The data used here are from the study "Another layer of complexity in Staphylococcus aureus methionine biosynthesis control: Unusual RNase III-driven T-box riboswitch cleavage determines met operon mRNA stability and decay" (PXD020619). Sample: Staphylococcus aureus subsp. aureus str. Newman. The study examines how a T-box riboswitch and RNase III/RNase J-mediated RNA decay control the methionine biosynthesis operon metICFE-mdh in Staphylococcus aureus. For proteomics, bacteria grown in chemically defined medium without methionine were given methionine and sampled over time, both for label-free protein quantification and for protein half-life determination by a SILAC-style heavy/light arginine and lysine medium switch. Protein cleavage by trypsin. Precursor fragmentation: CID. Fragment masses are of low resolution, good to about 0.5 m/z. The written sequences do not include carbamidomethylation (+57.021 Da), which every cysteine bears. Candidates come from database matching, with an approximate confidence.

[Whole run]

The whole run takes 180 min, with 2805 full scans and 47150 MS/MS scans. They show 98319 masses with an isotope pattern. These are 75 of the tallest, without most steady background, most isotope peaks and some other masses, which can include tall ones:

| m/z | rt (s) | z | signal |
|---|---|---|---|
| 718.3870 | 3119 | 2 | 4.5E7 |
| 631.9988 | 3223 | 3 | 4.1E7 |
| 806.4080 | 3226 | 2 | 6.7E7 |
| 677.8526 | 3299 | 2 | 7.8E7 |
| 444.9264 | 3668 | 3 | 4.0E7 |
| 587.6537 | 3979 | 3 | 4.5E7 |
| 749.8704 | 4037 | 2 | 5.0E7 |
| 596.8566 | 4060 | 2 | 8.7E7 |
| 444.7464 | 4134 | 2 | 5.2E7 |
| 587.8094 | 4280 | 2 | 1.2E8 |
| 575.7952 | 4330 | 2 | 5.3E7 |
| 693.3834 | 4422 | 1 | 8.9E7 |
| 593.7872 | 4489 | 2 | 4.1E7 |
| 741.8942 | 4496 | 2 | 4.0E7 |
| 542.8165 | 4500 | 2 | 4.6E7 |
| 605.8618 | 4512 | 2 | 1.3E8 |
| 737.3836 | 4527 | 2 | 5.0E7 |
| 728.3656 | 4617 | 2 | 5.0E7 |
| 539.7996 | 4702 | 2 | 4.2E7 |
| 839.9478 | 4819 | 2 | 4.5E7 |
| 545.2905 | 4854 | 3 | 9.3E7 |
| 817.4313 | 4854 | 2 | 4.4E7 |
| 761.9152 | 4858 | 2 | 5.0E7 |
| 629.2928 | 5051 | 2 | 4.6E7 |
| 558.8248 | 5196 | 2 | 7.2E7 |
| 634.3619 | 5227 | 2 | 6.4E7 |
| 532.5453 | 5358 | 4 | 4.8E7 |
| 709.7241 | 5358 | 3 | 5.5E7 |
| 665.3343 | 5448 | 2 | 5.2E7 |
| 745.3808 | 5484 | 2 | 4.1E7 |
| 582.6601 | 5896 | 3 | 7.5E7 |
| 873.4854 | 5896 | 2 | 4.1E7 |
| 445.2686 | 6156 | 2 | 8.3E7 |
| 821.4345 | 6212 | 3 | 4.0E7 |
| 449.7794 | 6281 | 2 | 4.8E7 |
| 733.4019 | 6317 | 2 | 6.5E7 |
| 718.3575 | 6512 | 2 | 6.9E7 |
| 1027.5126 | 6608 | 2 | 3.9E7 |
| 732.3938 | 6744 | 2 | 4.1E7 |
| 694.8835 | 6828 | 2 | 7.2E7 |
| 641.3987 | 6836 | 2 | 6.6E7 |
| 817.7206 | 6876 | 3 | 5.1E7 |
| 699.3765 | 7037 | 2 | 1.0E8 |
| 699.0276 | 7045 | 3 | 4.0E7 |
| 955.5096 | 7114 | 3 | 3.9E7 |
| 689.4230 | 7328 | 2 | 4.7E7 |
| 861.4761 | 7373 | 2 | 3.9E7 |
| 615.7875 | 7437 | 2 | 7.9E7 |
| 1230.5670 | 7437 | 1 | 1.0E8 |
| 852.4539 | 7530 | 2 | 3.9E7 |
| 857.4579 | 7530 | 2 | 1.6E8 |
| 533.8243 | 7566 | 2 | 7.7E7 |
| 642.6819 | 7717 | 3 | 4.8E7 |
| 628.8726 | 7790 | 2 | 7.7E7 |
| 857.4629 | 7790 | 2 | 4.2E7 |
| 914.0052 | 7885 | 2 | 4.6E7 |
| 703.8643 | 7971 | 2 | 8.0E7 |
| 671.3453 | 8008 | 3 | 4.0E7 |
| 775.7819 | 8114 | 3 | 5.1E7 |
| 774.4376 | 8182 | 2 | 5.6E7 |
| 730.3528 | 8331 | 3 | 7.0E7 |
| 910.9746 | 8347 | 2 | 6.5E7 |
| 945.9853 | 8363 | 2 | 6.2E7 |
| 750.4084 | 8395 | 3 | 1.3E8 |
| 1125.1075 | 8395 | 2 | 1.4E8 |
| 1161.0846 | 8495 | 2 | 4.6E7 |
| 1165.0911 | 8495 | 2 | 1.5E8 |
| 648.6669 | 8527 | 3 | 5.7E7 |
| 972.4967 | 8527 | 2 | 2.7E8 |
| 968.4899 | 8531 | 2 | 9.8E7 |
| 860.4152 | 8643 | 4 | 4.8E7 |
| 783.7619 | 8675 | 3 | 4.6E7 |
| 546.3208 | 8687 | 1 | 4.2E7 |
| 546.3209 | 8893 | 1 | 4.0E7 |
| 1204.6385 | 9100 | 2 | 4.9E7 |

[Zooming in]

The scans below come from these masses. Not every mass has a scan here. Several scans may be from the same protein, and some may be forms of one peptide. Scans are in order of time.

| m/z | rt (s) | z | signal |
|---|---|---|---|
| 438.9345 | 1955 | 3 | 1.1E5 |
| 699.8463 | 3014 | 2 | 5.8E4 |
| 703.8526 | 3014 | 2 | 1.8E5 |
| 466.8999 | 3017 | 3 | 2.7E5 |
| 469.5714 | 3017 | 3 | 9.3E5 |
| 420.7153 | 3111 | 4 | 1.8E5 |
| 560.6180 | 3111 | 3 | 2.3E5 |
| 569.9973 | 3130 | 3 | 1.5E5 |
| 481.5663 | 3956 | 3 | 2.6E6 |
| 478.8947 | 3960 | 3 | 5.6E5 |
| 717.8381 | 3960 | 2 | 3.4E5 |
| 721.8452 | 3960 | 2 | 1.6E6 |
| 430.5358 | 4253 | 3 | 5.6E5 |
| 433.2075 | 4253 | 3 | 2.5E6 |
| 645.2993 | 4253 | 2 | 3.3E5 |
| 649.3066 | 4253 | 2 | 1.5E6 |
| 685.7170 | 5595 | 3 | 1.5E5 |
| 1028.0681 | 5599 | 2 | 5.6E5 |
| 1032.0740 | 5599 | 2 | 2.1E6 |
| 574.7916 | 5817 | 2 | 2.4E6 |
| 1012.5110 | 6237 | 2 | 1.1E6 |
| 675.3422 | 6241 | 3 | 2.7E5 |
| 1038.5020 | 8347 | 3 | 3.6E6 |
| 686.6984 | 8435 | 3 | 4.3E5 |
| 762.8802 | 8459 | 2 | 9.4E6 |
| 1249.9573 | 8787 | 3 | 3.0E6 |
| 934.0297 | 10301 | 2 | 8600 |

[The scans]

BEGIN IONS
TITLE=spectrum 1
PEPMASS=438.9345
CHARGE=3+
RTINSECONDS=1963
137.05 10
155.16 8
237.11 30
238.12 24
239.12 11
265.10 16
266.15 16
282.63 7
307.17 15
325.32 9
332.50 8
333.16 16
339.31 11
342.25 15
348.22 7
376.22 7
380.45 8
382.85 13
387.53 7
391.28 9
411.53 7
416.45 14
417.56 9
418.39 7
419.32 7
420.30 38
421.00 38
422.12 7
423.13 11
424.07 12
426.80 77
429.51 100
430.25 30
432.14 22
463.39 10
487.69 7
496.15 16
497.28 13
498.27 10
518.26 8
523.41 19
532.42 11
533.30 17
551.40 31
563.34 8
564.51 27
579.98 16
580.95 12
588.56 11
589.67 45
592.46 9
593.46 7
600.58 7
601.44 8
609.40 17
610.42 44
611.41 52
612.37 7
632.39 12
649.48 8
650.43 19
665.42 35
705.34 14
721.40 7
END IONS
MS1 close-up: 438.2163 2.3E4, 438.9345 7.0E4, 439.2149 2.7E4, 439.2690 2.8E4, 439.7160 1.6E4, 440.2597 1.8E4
Peak assignments:
* 155.16 = y1
* 307.17 = b3-H2O
* 325.32 = b3
* 333.16 = y6^2
* 348.22 = y3
* 376.22 = b7^2
* 382.85 = y7^2
* 420.30 = b4-H2O
* 426.80 = b8^2
* 463.39 = y4
* 496.15 = y9^2
* 533.30 = b5-H2O
* 551.40 = b5
* 564.51 = y5
* 589.67 = y11^2
* 650.43 = b6
* 665.42 = y6
Ranked matches:
1. K[Label:13C(6)15N(2)]GMLLVTTDGK[Label:13C(6)15N(2)]K[Label:13C(6)15N(2)]: 99%

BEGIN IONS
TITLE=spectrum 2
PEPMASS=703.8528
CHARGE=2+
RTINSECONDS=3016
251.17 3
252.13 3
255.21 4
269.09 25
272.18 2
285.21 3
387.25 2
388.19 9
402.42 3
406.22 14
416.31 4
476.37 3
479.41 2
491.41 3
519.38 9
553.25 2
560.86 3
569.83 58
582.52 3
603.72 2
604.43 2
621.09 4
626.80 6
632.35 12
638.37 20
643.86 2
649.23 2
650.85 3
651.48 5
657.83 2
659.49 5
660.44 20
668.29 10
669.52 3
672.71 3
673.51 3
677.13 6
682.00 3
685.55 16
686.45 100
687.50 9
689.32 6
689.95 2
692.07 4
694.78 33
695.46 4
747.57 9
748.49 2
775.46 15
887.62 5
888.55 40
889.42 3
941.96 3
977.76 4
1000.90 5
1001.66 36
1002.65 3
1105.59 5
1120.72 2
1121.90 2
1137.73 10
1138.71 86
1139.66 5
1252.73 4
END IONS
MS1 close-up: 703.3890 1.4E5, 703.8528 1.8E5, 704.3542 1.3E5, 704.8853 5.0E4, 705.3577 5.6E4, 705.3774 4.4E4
Peak assignments:
* 251.17 = b2-H2O
* 269.09 = b2
* 285.21 = y2-NH3
* 388.19 = b3-H2O
* 406.22 = b3
* 491.41 = a4
* 519.38 = b4
* 569.83 = y9^2
* 604.43 = a5
* 632.35 = b5
* 638.37 = y10^2
* 660.44 = y5
* 694.78 = prec-H2O^2
* 747.57 = b6
* 748.49 = b6+i
* 775.46 = y6
* 888.55 = y7
* 889.42 = y7+i
* 1001.66 = y8
* 1002.65 = y8+i
* 1105.59 = b9
* 1120.72 = y9-H2O
* 1121.90 = y9-H2O+i
* 1138.71 = y9
* 1139.66 = y9+i
* 1252.73 = b10
Ranked matches:
1. MHHLIDTEQFK[Label:13C(6)15N(2)]: 99%

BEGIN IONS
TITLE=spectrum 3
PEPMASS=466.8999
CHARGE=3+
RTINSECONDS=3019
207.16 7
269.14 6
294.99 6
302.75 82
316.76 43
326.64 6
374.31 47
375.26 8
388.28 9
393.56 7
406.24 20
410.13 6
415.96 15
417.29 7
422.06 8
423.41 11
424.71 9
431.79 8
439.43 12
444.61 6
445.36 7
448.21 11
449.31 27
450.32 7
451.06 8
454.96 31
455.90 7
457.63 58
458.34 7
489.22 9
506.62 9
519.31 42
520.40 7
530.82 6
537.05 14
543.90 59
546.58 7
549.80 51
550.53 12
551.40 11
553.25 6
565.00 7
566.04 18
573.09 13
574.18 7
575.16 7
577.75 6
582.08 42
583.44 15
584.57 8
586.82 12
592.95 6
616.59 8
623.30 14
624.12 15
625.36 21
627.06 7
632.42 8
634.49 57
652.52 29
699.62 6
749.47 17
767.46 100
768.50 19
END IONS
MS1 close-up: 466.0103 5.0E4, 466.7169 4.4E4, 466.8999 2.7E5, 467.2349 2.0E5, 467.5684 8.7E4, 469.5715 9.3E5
Against scan 2, the neutral mass is about 8.01 Da lighter. Shared peaks include scan 2's b2, b3, b4 and b5. Moved by the same mass, divided by the ion's charge: that scan's y5 to 652.52, y6 to 767.46, y9^2 to 566.04, y10^2 to 634.49.
Peak assignments:
* 269.14 = b2
* 316.76 = b5^2
* 374.31 = b6^2
* 388.28 = b3-H2O
* 406.24 = b3
* 415.96 = b7-H2O^2
* 423.41 = y10^3
* 424.71 = b7^2
* 489.22 = b8^2
* 519.31 = b4
* 520.40 = b4+i
* 566.04 = y9^2
* 627.06 = b10^2
* 632.42 = b5
* 634.49 = y10^2
* 652.52 = y5
* 767.46 = y6
* 768.50 = y6+i
Ranked matches:
1. MHHLIDTEQFK: 99%

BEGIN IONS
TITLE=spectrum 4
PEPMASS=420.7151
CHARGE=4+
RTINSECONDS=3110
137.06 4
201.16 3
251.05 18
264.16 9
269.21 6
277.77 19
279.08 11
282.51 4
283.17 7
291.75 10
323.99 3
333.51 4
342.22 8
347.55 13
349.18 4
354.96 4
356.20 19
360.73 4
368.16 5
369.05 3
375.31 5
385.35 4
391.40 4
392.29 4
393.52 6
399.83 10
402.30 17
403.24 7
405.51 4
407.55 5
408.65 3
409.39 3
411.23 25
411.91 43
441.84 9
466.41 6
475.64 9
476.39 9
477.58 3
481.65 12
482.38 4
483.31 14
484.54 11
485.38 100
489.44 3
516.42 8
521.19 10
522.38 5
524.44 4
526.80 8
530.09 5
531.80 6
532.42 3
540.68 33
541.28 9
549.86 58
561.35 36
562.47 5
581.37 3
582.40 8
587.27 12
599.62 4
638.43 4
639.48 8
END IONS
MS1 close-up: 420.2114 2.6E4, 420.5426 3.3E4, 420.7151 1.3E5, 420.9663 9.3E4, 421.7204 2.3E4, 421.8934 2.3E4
Peak assignments:
* 291.75 = b5^2
* 356.20 = b6^2
* 399.83 = b7^2
* 441.84 = y7^2
* 483.31 = b4
* 485.38 = y8^2
* 549.86 = y9^2
* 582.40 = b5
* 587.27 = b10^2
Ranked matches:
1. TK[Label:13C(6)15N(2)]MNVESFNLDHTK[Label:13C(6)15N(2)]: 99%

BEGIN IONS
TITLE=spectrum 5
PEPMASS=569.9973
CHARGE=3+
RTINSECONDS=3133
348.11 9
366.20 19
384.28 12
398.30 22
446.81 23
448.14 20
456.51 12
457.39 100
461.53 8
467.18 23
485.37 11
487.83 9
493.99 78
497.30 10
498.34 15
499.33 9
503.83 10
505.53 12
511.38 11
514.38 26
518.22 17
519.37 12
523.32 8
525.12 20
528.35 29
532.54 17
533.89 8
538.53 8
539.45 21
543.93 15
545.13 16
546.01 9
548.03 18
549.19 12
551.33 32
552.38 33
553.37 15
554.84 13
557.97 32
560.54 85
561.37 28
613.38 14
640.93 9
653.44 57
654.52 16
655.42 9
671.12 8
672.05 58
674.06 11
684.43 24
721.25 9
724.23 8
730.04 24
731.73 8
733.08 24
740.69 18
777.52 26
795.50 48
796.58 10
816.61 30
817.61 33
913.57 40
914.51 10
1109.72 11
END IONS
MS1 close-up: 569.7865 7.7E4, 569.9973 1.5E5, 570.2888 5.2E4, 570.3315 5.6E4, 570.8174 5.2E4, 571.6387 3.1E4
Peak assignments:
* 366.20 = b3
* 398.30 = b7^2
* 446.81 = b8^2
* 457.39 = y8^2
* 493.99 = y13^3
* 528.35 = b9^2
* 653.44 = y6
* 654.52 = y6+i
* 672.05 = y12^2
* 721.25 = b13^2
* 731.73 = y13-H2O^2
* 740.69 = y13^2
* 777.52 = b14^2 or b7-H2O
* 795.50 = b7
* 796.58 = b7+i
* 816.61 = y7
* 913.57 = y8
* 914.51 = y8+i
* 1109.72 = y10
Ranked matches:
1. LDHPK[Label:13C(6)15N(2)]PVPYSVAQIK[Label:13C(6)15N(2)]: 99%

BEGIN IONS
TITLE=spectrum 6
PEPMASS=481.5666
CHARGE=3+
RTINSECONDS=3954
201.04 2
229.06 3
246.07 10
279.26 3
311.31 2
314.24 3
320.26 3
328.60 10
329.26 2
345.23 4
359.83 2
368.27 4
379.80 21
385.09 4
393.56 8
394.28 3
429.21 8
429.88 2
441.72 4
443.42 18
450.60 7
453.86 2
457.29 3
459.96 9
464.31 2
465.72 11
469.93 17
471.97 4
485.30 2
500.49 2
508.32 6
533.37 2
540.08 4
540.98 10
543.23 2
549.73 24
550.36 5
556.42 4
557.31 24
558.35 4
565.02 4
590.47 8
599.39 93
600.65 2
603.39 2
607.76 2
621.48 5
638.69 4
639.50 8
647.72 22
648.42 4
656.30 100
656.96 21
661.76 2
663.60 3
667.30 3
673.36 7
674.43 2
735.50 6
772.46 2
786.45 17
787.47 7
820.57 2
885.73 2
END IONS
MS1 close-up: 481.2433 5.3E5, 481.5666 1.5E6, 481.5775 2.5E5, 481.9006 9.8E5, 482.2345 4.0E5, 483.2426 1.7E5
Relative to scan 4, this peptide measures about 237.15 Da lighter. Recurring here: that scan's y8^2 and y9^2. Moved by the same mass: scan 4's b5 to 345.23 (b3 here).
Peak assignments:
* 246.07 = b2 or y6^3
* 345.23 = b3
* 368.27 = y6^2
* 457.29 = b4-NH3
* 485.30 = y8^2
* 508.32 = y4
* 540.98 = y9-H2O^2
* 549.73 = y9^2
* 599.39 = y10^2
* 621.48 = y5
* 656.30 = y11^2
* 735.50 = y6
Ranked matches:
1. MNVESFNLDHTK[Label:13C(6)15N(2)]: 99%

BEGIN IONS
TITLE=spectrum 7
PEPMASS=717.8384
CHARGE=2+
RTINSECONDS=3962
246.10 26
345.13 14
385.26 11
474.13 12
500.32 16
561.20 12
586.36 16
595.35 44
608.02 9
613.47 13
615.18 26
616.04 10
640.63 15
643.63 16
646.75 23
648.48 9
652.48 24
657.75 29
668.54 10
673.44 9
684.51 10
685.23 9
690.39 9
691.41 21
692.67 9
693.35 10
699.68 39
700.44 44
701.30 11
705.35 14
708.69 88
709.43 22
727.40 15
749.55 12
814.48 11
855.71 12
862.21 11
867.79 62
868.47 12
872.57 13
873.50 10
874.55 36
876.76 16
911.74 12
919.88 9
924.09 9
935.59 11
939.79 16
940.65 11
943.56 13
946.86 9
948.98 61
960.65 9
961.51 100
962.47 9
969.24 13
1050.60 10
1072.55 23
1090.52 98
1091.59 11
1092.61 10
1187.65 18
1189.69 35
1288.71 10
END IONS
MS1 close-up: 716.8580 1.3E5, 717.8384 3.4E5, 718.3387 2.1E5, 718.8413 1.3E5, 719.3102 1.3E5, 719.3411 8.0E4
Against scan 6, the neutral mass is about 8.02 Da lighter. Recurring here: that scan's b3. Shifted by that mass, divided by the ion's charge: scan 6's y4 to 500.32, y5 to 613.47, y6 to 727.40, y11^2 to 652.48.
Peak assignments:
* 246.10 = b2
* 345.13 = b3
* 385.26 = y3
* 500.32 = y4
* 561.20 = b5
* 595.35 = y10^2 or y5-H2O
* 613.47 = y5
* 652.48 = y11^2
* 690.39 = b6-H2O
* 691.41 = b6-NH3
* 708.69 = prec-H2O^2
* 727.40 = y6
* 874.55 = y7
* 935.59 = b8
* 943.56 = y8-H2O
* 961.51 = y8
* 962.47 = y8+i
* 1050.60 = b9
* 1072.55 = y9-H2O
* 1090.52 = y9
* 1091.59 = y9+i
* 1187.65 = b10
* 1189.69 = y10
* 1288.71 = b11
Ranked matches:
1. MNVESFNLDHTK: 99%

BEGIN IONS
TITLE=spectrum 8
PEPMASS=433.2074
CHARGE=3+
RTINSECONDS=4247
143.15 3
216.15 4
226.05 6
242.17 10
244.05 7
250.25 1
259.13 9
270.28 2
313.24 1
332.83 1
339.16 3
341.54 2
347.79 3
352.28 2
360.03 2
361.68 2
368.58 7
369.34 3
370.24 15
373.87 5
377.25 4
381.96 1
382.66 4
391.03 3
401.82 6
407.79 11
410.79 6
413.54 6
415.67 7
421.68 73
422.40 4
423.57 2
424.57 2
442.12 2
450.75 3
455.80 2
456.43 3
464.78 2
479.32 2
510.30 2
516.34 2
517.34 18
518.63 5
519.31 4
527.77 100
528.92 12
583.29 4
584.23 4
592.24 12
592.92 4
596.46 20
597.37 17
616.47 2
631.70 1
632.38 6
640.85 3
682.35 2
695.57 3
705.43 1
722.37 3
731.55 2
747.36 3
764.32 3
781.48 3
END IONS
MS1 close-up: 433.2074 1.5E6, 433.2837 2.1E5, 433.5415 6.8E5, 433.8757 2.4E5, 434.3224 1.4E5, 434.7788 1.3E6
Peak assignments:
* 216.15 = a2
* 244.05 = b2
* 259.13 = y5^2
* 370.24 = y4
* 464.78 = b7^2
* 517.34 = y5
* 527.77 = y9^2
* 592.24 = y10^2
* 731.55 = y7
* 781.48 = b6
Ranked matches:
1. NEWHDVFGTGK[Label:13C(6)15N(2)]: 99%

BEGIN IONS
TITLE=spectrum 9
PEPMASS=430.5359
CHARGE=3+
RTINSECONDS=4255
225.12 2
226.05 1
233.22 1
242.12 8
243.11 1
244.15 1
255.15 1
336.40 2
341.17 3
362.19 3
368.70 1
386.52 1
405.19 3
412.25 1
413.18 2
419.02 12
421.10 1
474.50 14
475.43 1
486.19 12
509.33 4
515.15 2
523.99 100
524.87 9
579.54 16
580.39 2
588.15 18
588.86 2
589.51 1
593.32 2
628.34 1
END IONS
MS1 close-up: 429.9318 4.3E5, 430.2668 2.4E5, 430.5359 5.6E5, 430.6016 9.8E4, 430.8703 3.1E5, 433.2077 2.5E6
Compared with scan 8, the neutral mass is about 8.01 Da lighter. Moved by the same mass, divided by the ion's charge: scan 8's y5 to 509.33, y9^2 to 523.99, y10^2 to 588.15.
Peak assignments:
* 509.33 = y5
* 523.99 = y9^2
* 579.54 = y10-H2O^2
* 588.15 = y10^2
Ranked matches:
1. NEWHDVFGTGK: 98%

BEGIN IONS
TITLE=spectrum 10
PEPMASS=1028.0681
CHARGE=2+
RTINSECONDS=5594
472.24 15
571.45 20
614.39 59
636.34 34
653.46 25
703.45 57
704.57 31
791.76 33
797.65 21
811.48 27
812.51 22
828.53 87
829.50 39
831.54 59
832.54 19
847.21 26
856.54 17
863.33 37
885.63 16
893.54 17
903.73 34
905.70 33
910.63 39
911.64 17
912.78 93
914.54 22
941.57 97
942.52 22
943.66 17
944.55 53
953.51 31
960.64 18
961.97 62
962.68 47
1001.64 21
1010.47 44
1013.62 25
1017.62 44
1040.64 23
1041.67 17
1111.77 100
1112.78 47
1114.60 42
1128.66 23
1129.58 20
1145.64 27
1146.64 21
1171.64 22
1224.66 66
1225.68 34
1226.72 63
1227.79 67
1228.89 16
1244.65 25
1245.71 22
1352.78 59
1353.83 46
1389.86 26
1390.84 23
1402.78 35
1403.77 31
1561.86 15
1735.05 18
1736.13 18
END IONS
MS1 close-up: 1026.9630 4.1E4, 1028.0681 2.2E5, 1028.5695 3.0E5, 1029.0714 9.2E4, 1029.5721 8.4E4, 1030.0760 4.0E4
Peak assignments:
* 636.34 = b7-NH3
* 653.46 = b7
* 703.45 = y6
* 704.57 = y6+i
* 811.48 = b9
* 831.54 = y7
* 832.54 = y7+i
* 893.54 = b10-NH3
* 910.63 = b10
* 911.64 = b10+i
* 912.78 = b18^2
* 960.64 = y8
* 1017.62 = y9
* 1128.66 = y10-NH3
* 1129.58 = y10-NH3+i
* 1145.64 = y10
* 1146.64 = y10+i
* 1224.66 = b13
* 1225.68 = b13+i
* 1244.65 = y11
* 1245.71 = y11+i
* 1352.78 = b14
* 1353.83 = b14+i
* 1402.78 = y13
* 1403.77 = y13+i
Ranked matches:
1. IVANAAISAVQGEKPQFVVN: 99%

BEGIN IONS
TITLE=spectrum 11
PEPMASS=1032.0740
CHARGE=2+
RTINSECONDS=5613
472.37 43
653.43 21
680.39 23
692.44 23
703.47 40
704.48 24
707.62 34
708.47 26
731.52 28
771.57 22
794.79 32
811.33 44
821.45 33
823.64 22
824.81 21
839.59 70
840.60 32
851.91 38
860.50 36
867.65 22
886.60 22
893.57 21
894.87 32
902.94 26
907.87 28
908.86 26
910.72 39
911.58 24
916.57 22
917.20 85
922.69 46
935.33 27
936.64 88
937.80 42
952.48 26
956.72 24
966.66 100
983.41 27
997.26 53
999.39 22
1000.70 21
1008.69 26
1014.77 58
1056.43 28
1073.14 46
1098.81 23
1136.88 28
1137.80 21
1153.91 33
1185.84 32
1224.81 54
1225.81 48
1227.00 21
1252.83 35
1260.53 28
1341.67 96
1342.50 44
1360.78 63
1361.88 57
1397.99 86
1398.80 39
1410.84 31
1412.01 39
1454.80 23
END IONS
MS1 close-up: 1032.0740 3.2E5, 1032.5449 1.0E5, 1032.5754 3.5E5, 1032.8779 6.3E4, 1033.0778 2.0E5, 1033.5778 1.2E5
Relative to scan 10, the neutral mass is about 8.01 Da heavier. Recurring here: scan 10's b7, b9, b10, b13 and y6. Shifted by that mass: scan 10's b14 to 1360.78, y7 to 839.59, y10 to 1153.91, y11 to 1252.83, y13 to 1410.84.
Peak assignments:
* 653.43 = b7
* 703.47 = y6
* 811.33 = b9
* 839.59 = y7
* 840.60 = y7+i
* 893.57 = b10-NH3
* 910.72 = b10
* 911.58 = b10+i
* 1008.69 = y9-NH3
* 1153.91 = y10
* 1224.81 = b13
* 1225.81 = b13+i
* 1252.83 = y11
* 1360.78 = b14
* 1361.88 = b14+i
* 1410.84 = y13
Ranked matches:
1. IVANAAISAVQGEK[Label:13C(6)15N(2)]PQFVVN: 55%

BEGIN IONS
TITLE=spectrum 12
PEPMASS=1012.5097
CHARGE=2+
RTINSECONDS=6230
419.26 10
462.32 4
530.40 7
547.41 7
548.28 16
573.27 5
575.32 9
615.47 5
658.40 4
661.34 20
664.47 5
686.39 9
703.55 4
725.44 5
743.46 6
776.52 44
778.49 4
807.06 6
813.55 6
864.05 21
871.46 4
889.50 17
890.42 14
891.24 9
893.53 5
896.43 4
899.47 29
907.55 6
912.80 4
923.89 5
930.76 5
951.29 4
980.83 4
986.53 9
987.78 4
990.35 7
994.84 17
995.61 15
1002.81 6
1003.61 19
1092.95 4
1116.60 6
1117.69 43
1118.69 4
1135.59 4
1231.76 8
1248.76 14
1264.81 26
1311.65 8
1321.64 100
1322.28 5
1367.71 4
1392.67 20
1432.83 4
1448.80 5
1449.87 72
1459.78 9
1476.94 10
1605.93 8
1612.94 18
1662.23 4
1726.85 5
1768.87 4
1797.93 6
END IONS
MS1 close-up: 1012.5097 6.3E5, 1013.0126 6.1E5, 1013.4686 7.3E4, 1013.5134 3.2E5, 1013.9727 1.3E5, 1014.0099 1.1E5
Peak assignments:
* 419.26 = y3
* 530.40 = y4-H2O
* 547.41 = a5
* 548.28 = y4
* 575.32 = b5
* 615.47 = b6-NH3
* 661.34 = y5
* 686.39 = b7-NH3
* 703.55 = b7
* 725.44 = y13^2
* 743.46 = b8-NH3
* 776.52 = y6
* 807.06 = y14^2
* 864.05 = y15^2
* 871.46 = y7-H2O
* 889.50 = y7
* 899.47 = y16^2
* 907.55 = b9
* 986.53 = y8-NH3
* 1117.69 = y9
* 1135.59 = b11
* 1231.76 = b12-NH3
* 1248.76 = b12
* 1264.81 = y10
* 1321.64 = y11
* 1392.67 = y12
* 1432.83 = y13-NH3
* 1448.80 = a14
* 1449.87 = y13
* 1459.78 = b14-NH3
* 1476.94 = b14
* 1605.93 = b15
* 1612.94 = y14
* 1726.85 = y15
* 1768.87 = b16
* 1797.93 = y16
Ranked matches:
1. IIANYGAGFNNIDIEYAR[Label:13C(6)15N(4)]: 99%

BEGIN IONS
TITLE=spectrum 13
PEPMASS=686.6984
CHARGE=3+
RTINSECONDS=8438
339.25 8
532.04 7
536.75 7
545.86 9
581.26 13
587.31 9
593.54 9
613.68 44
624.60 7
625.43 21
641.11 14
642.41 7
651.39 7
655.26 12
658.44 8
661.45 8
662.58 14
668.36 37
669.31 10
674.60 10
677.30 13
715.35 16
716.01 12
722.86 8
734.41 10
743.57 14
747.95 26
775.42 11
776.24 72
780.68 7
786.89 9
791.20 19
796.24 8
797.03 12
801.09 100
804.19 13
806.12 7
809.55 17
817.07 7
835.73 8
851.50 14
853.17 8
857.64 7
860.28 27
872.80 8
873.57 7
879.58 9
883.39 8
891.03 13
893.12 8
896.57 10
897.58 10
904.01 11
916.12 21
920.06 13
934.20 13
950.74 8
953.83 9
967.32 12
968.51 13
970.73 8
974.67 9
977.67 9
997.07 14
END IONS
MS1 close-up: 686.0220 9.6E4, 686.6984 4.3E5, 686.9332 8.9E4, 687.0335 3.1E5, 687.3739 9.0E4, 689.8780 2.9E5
Peak assignments:
* 339.25 = y3
* 536.75 = b10-H2O^2
* 545.86 = b10^2
* 581.26 = b11^2
* 587.31 = y5
* 625.43 = y11^2
* 668.36 = a6
* 734.41 = y6
* 786.89 = b14^2 or y14-H2O^2
* 796.24 = y14^2
* 809.55 = b7
* 897.58 = y7
* 904.01 = b16^2
* 968.51 = y8
* 977.67 = b9
Ranked matches:
1. DTK[Label:13C(6)15N(2)]DEVLPALAYFTFSPK[Label:13C(6)15N(2)]: 99%

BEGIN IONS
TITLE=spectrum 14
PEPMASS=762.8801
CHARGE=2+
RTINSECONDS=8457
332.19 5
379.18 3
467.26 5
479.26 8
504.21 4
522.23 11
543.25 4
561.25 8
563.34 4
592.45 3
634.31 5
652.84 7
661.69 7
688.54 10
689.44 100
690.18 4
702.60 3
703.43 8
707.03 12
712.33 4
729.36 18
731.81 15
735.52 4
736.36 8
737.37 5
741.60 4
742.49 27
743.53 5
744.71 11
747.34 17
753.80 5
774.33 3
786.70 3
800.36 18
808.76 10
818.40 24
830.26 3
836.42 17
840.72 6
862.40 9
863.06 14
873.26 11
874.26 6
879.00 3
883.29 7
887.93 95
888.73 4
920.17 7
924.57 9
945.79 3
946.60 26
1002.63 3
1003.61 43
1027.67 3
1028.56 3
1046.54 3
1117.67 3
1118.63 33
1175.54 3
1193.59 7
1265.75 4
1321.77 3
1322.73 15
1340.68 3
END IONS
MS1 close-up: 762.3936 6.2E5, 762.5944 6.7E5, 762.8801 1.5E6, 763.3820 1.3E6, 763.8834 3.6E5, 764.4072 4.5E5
Peak assignments:
* 332.19 = y2
* 379.18 = a4
* 479.26 = y3
* 504.21 = b5-H2O
* 522.23 = b5
* 561.25 = b6-H2O
* 592.45 = y4
* 689.44 = y5
* 703.43 = y12-H2O^2
* 742.49 = y6-H2O
* 747.34 = b7-H2O
* 818.40 = b8-H2O
* 836.42 = b8
* 946.60 = y7
* 1003.61 = y8
* 1028.56 = b10-H2O
* 1046.54 = b10
* 1118.63 = y9
* 1175.54 = b11-H2O
* 1193.59 = b11
* 1265.75 = y10
* 1322.73 = y11
* 1340.68 = b12
Ranked matches:
1. TTGFDGWAPLFFR[Label:13C(6)15N(4)]: 99%

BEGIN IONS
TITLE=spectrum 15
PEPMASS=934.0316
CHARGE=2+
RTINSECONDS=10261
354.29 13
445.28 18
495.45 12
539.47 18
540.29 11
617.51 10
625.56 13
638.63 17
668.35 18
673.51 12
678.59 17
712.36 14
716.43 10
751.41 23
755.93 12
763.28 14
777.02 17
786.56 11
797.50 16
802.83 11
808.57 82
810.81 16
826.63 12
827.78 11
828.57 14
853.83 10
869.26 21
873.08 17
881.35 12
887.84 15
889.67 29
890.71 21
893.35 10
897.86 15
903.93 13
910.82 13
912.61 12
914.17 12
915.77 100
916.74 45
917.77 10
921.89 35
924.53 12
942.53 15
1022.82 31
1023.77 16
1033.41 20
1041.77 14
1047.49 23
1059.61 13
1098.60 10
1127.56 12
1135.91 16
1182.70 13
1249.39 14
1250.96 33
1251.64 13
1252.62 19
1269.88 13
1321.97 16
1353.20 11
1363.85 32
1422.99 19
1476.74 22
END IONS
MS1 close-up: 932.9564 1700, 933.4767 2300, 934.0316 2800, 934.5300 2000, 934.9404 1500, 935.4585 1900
Peak assignments:
* 445.28 = b5
* 539.47 = y5
* 617.51 = b7
* 638.63 = y6
* 751.41 = y7
* 808.57 = y8
* 828.57 = b9-NH3
* 921.89 = y9
* 1022.82 = y10
* 1023.77 = y10+i
* 1041.77 = b11-H2O
* 1059.61 = b11
* 1098.60 = b12-H2O
* 1135.91 = y11
* 1250.96 = y12
* 1321.97 = y13
* 1422.99 = y14
Ranked matches:
1. ASTNATADLTIGLVLAVAR[Label:13C(6)15N(4)]: 99%

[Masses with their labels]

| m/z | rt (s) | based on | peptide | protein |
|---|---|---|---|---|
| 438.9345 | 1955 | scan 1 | K[Label:13C(6)15N(2)]GMLLVTTDGK[Label:13C(6)15N(2)]K[Label:13C(6)15N(2)] | Uncharacterized protein (A0A0H3KET4) |
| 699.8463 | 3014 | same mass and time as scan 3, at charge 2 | MHHLIDTEQFK | SAV2305 |
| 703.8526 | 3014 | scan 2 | MHHLIDTEQFK[Label:13C(6)15N(2)] | SAV2305 |
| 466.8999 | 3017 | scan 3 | MHHLIDTEQFK | SAV2305 |
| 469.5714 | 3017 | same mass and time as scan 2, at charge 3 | MHHLIDTEQFK[Label:13C(6)15N(2)] | SAV2305 |
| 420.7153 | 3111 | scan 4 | TK[Label:13C(6)15N(2)]MNVESFNLDHTK[Label:13C(6)15N(2)] | luxS |
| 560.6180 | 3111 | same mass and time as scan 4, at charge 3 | TK[Label:13C(6)15N(2)]MNVESFNLDHTK[Label:13C(6)15N(2)] | luxS |
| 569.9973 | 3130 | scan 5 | LDHPK[Label:13C(6)15N(2)]PVPYSVAQIK[Label:13C(6)15N(2)] | Uncharacterized protein (A0A0H3KFY5) |
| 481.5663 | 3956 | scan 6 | MNVESFNLDHTK[Label:13C(6)15N(2)] | luxS |
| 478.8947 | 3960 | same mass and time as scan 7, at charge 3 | MNVESFNLDHTK | luxS |
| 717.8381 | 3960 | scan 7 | MNVESFNLDHTK | luxS |
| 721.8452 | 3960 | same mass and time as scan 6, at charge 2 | MNVESFNLDHTK[Label:13C(6)15N(2)] | luxS |
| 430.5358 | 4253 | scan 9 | NEWHDVFGTGK | luxS |
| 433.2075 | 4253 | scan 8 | NEWHDVFGTGK[Label:13C(6)15N(2)] | luxS |
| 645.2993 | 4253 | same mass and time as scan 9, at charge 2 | NEWHDVFGTGK | luxS |
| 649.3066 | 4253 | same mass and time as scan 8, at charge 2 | NEWHDVFGTGK[Label:13C(6)15N(2)] | luxS |
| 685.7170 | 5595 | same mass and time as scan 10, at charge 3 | IVANAAISAVQGEKPQFVVN | SAV2305 |
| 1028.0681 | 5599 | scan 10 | IVANAAISAVQGEKPQFVVN | SAV2305 |
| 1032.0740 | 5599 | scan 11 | IVANAAISAVQGEK[Label:13C(6)15N(2)]PQFVVN (uncertain) | SAV2305, if the peptide is right |
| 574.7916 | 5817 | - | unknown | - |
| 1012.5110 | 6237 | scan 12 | IIANYGAGFNNIDIEYAR[Label:13C(6)15N(4)] | SAV2305 |
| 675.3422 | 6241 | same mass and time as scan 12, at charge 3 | IIANYGAGFNNIDIEYAR[Label:13C(6)15N(4)] | SAV2305 |
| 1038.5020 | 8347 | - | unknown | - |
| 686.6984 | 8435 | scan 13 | DTK[Label:13C(6)15N(2)]DEVLPALAYFTFSPK[Label:13C(6)15N(2)] | Uncharacterized protein (A0A0H3KFY5) |
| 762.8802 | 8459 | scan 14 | TTGFDGWAPLFFR[Label:13C(6)15N(4)] | SAV2305 |
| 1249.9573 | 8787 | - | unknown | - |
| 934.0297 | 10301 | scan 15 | ASTNATADLTIGLVLAVAR[Label:13C(6)15N(4)] | SAV2305 |

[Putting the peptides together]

- Scans 2, 3, 10, 12, 14 and 15: 5 peptides of Putative 2-hydroxyacid dehydrogenase SAV2305 (SAV2305, Q99RW8). These scans cover residues 69-86, 98-116, 127-139, 213-223 and 298-317 of its 317 residues. Scan 11 may belong here too.
- Scans 4, 6, 7, 8 and 9: 3 peptides of S-ribosylhomocysteine lyase (luxS, A6QIX8). These scans cover residues 2-15 and 146-156 of its 156 residues.
- Scans 5 and 13: 2 peptides of Uncharacterized protein (NWMN_1123, A0A0H3KFY5). These scans cover residues 213-227 and 245-262 of its 317 residues.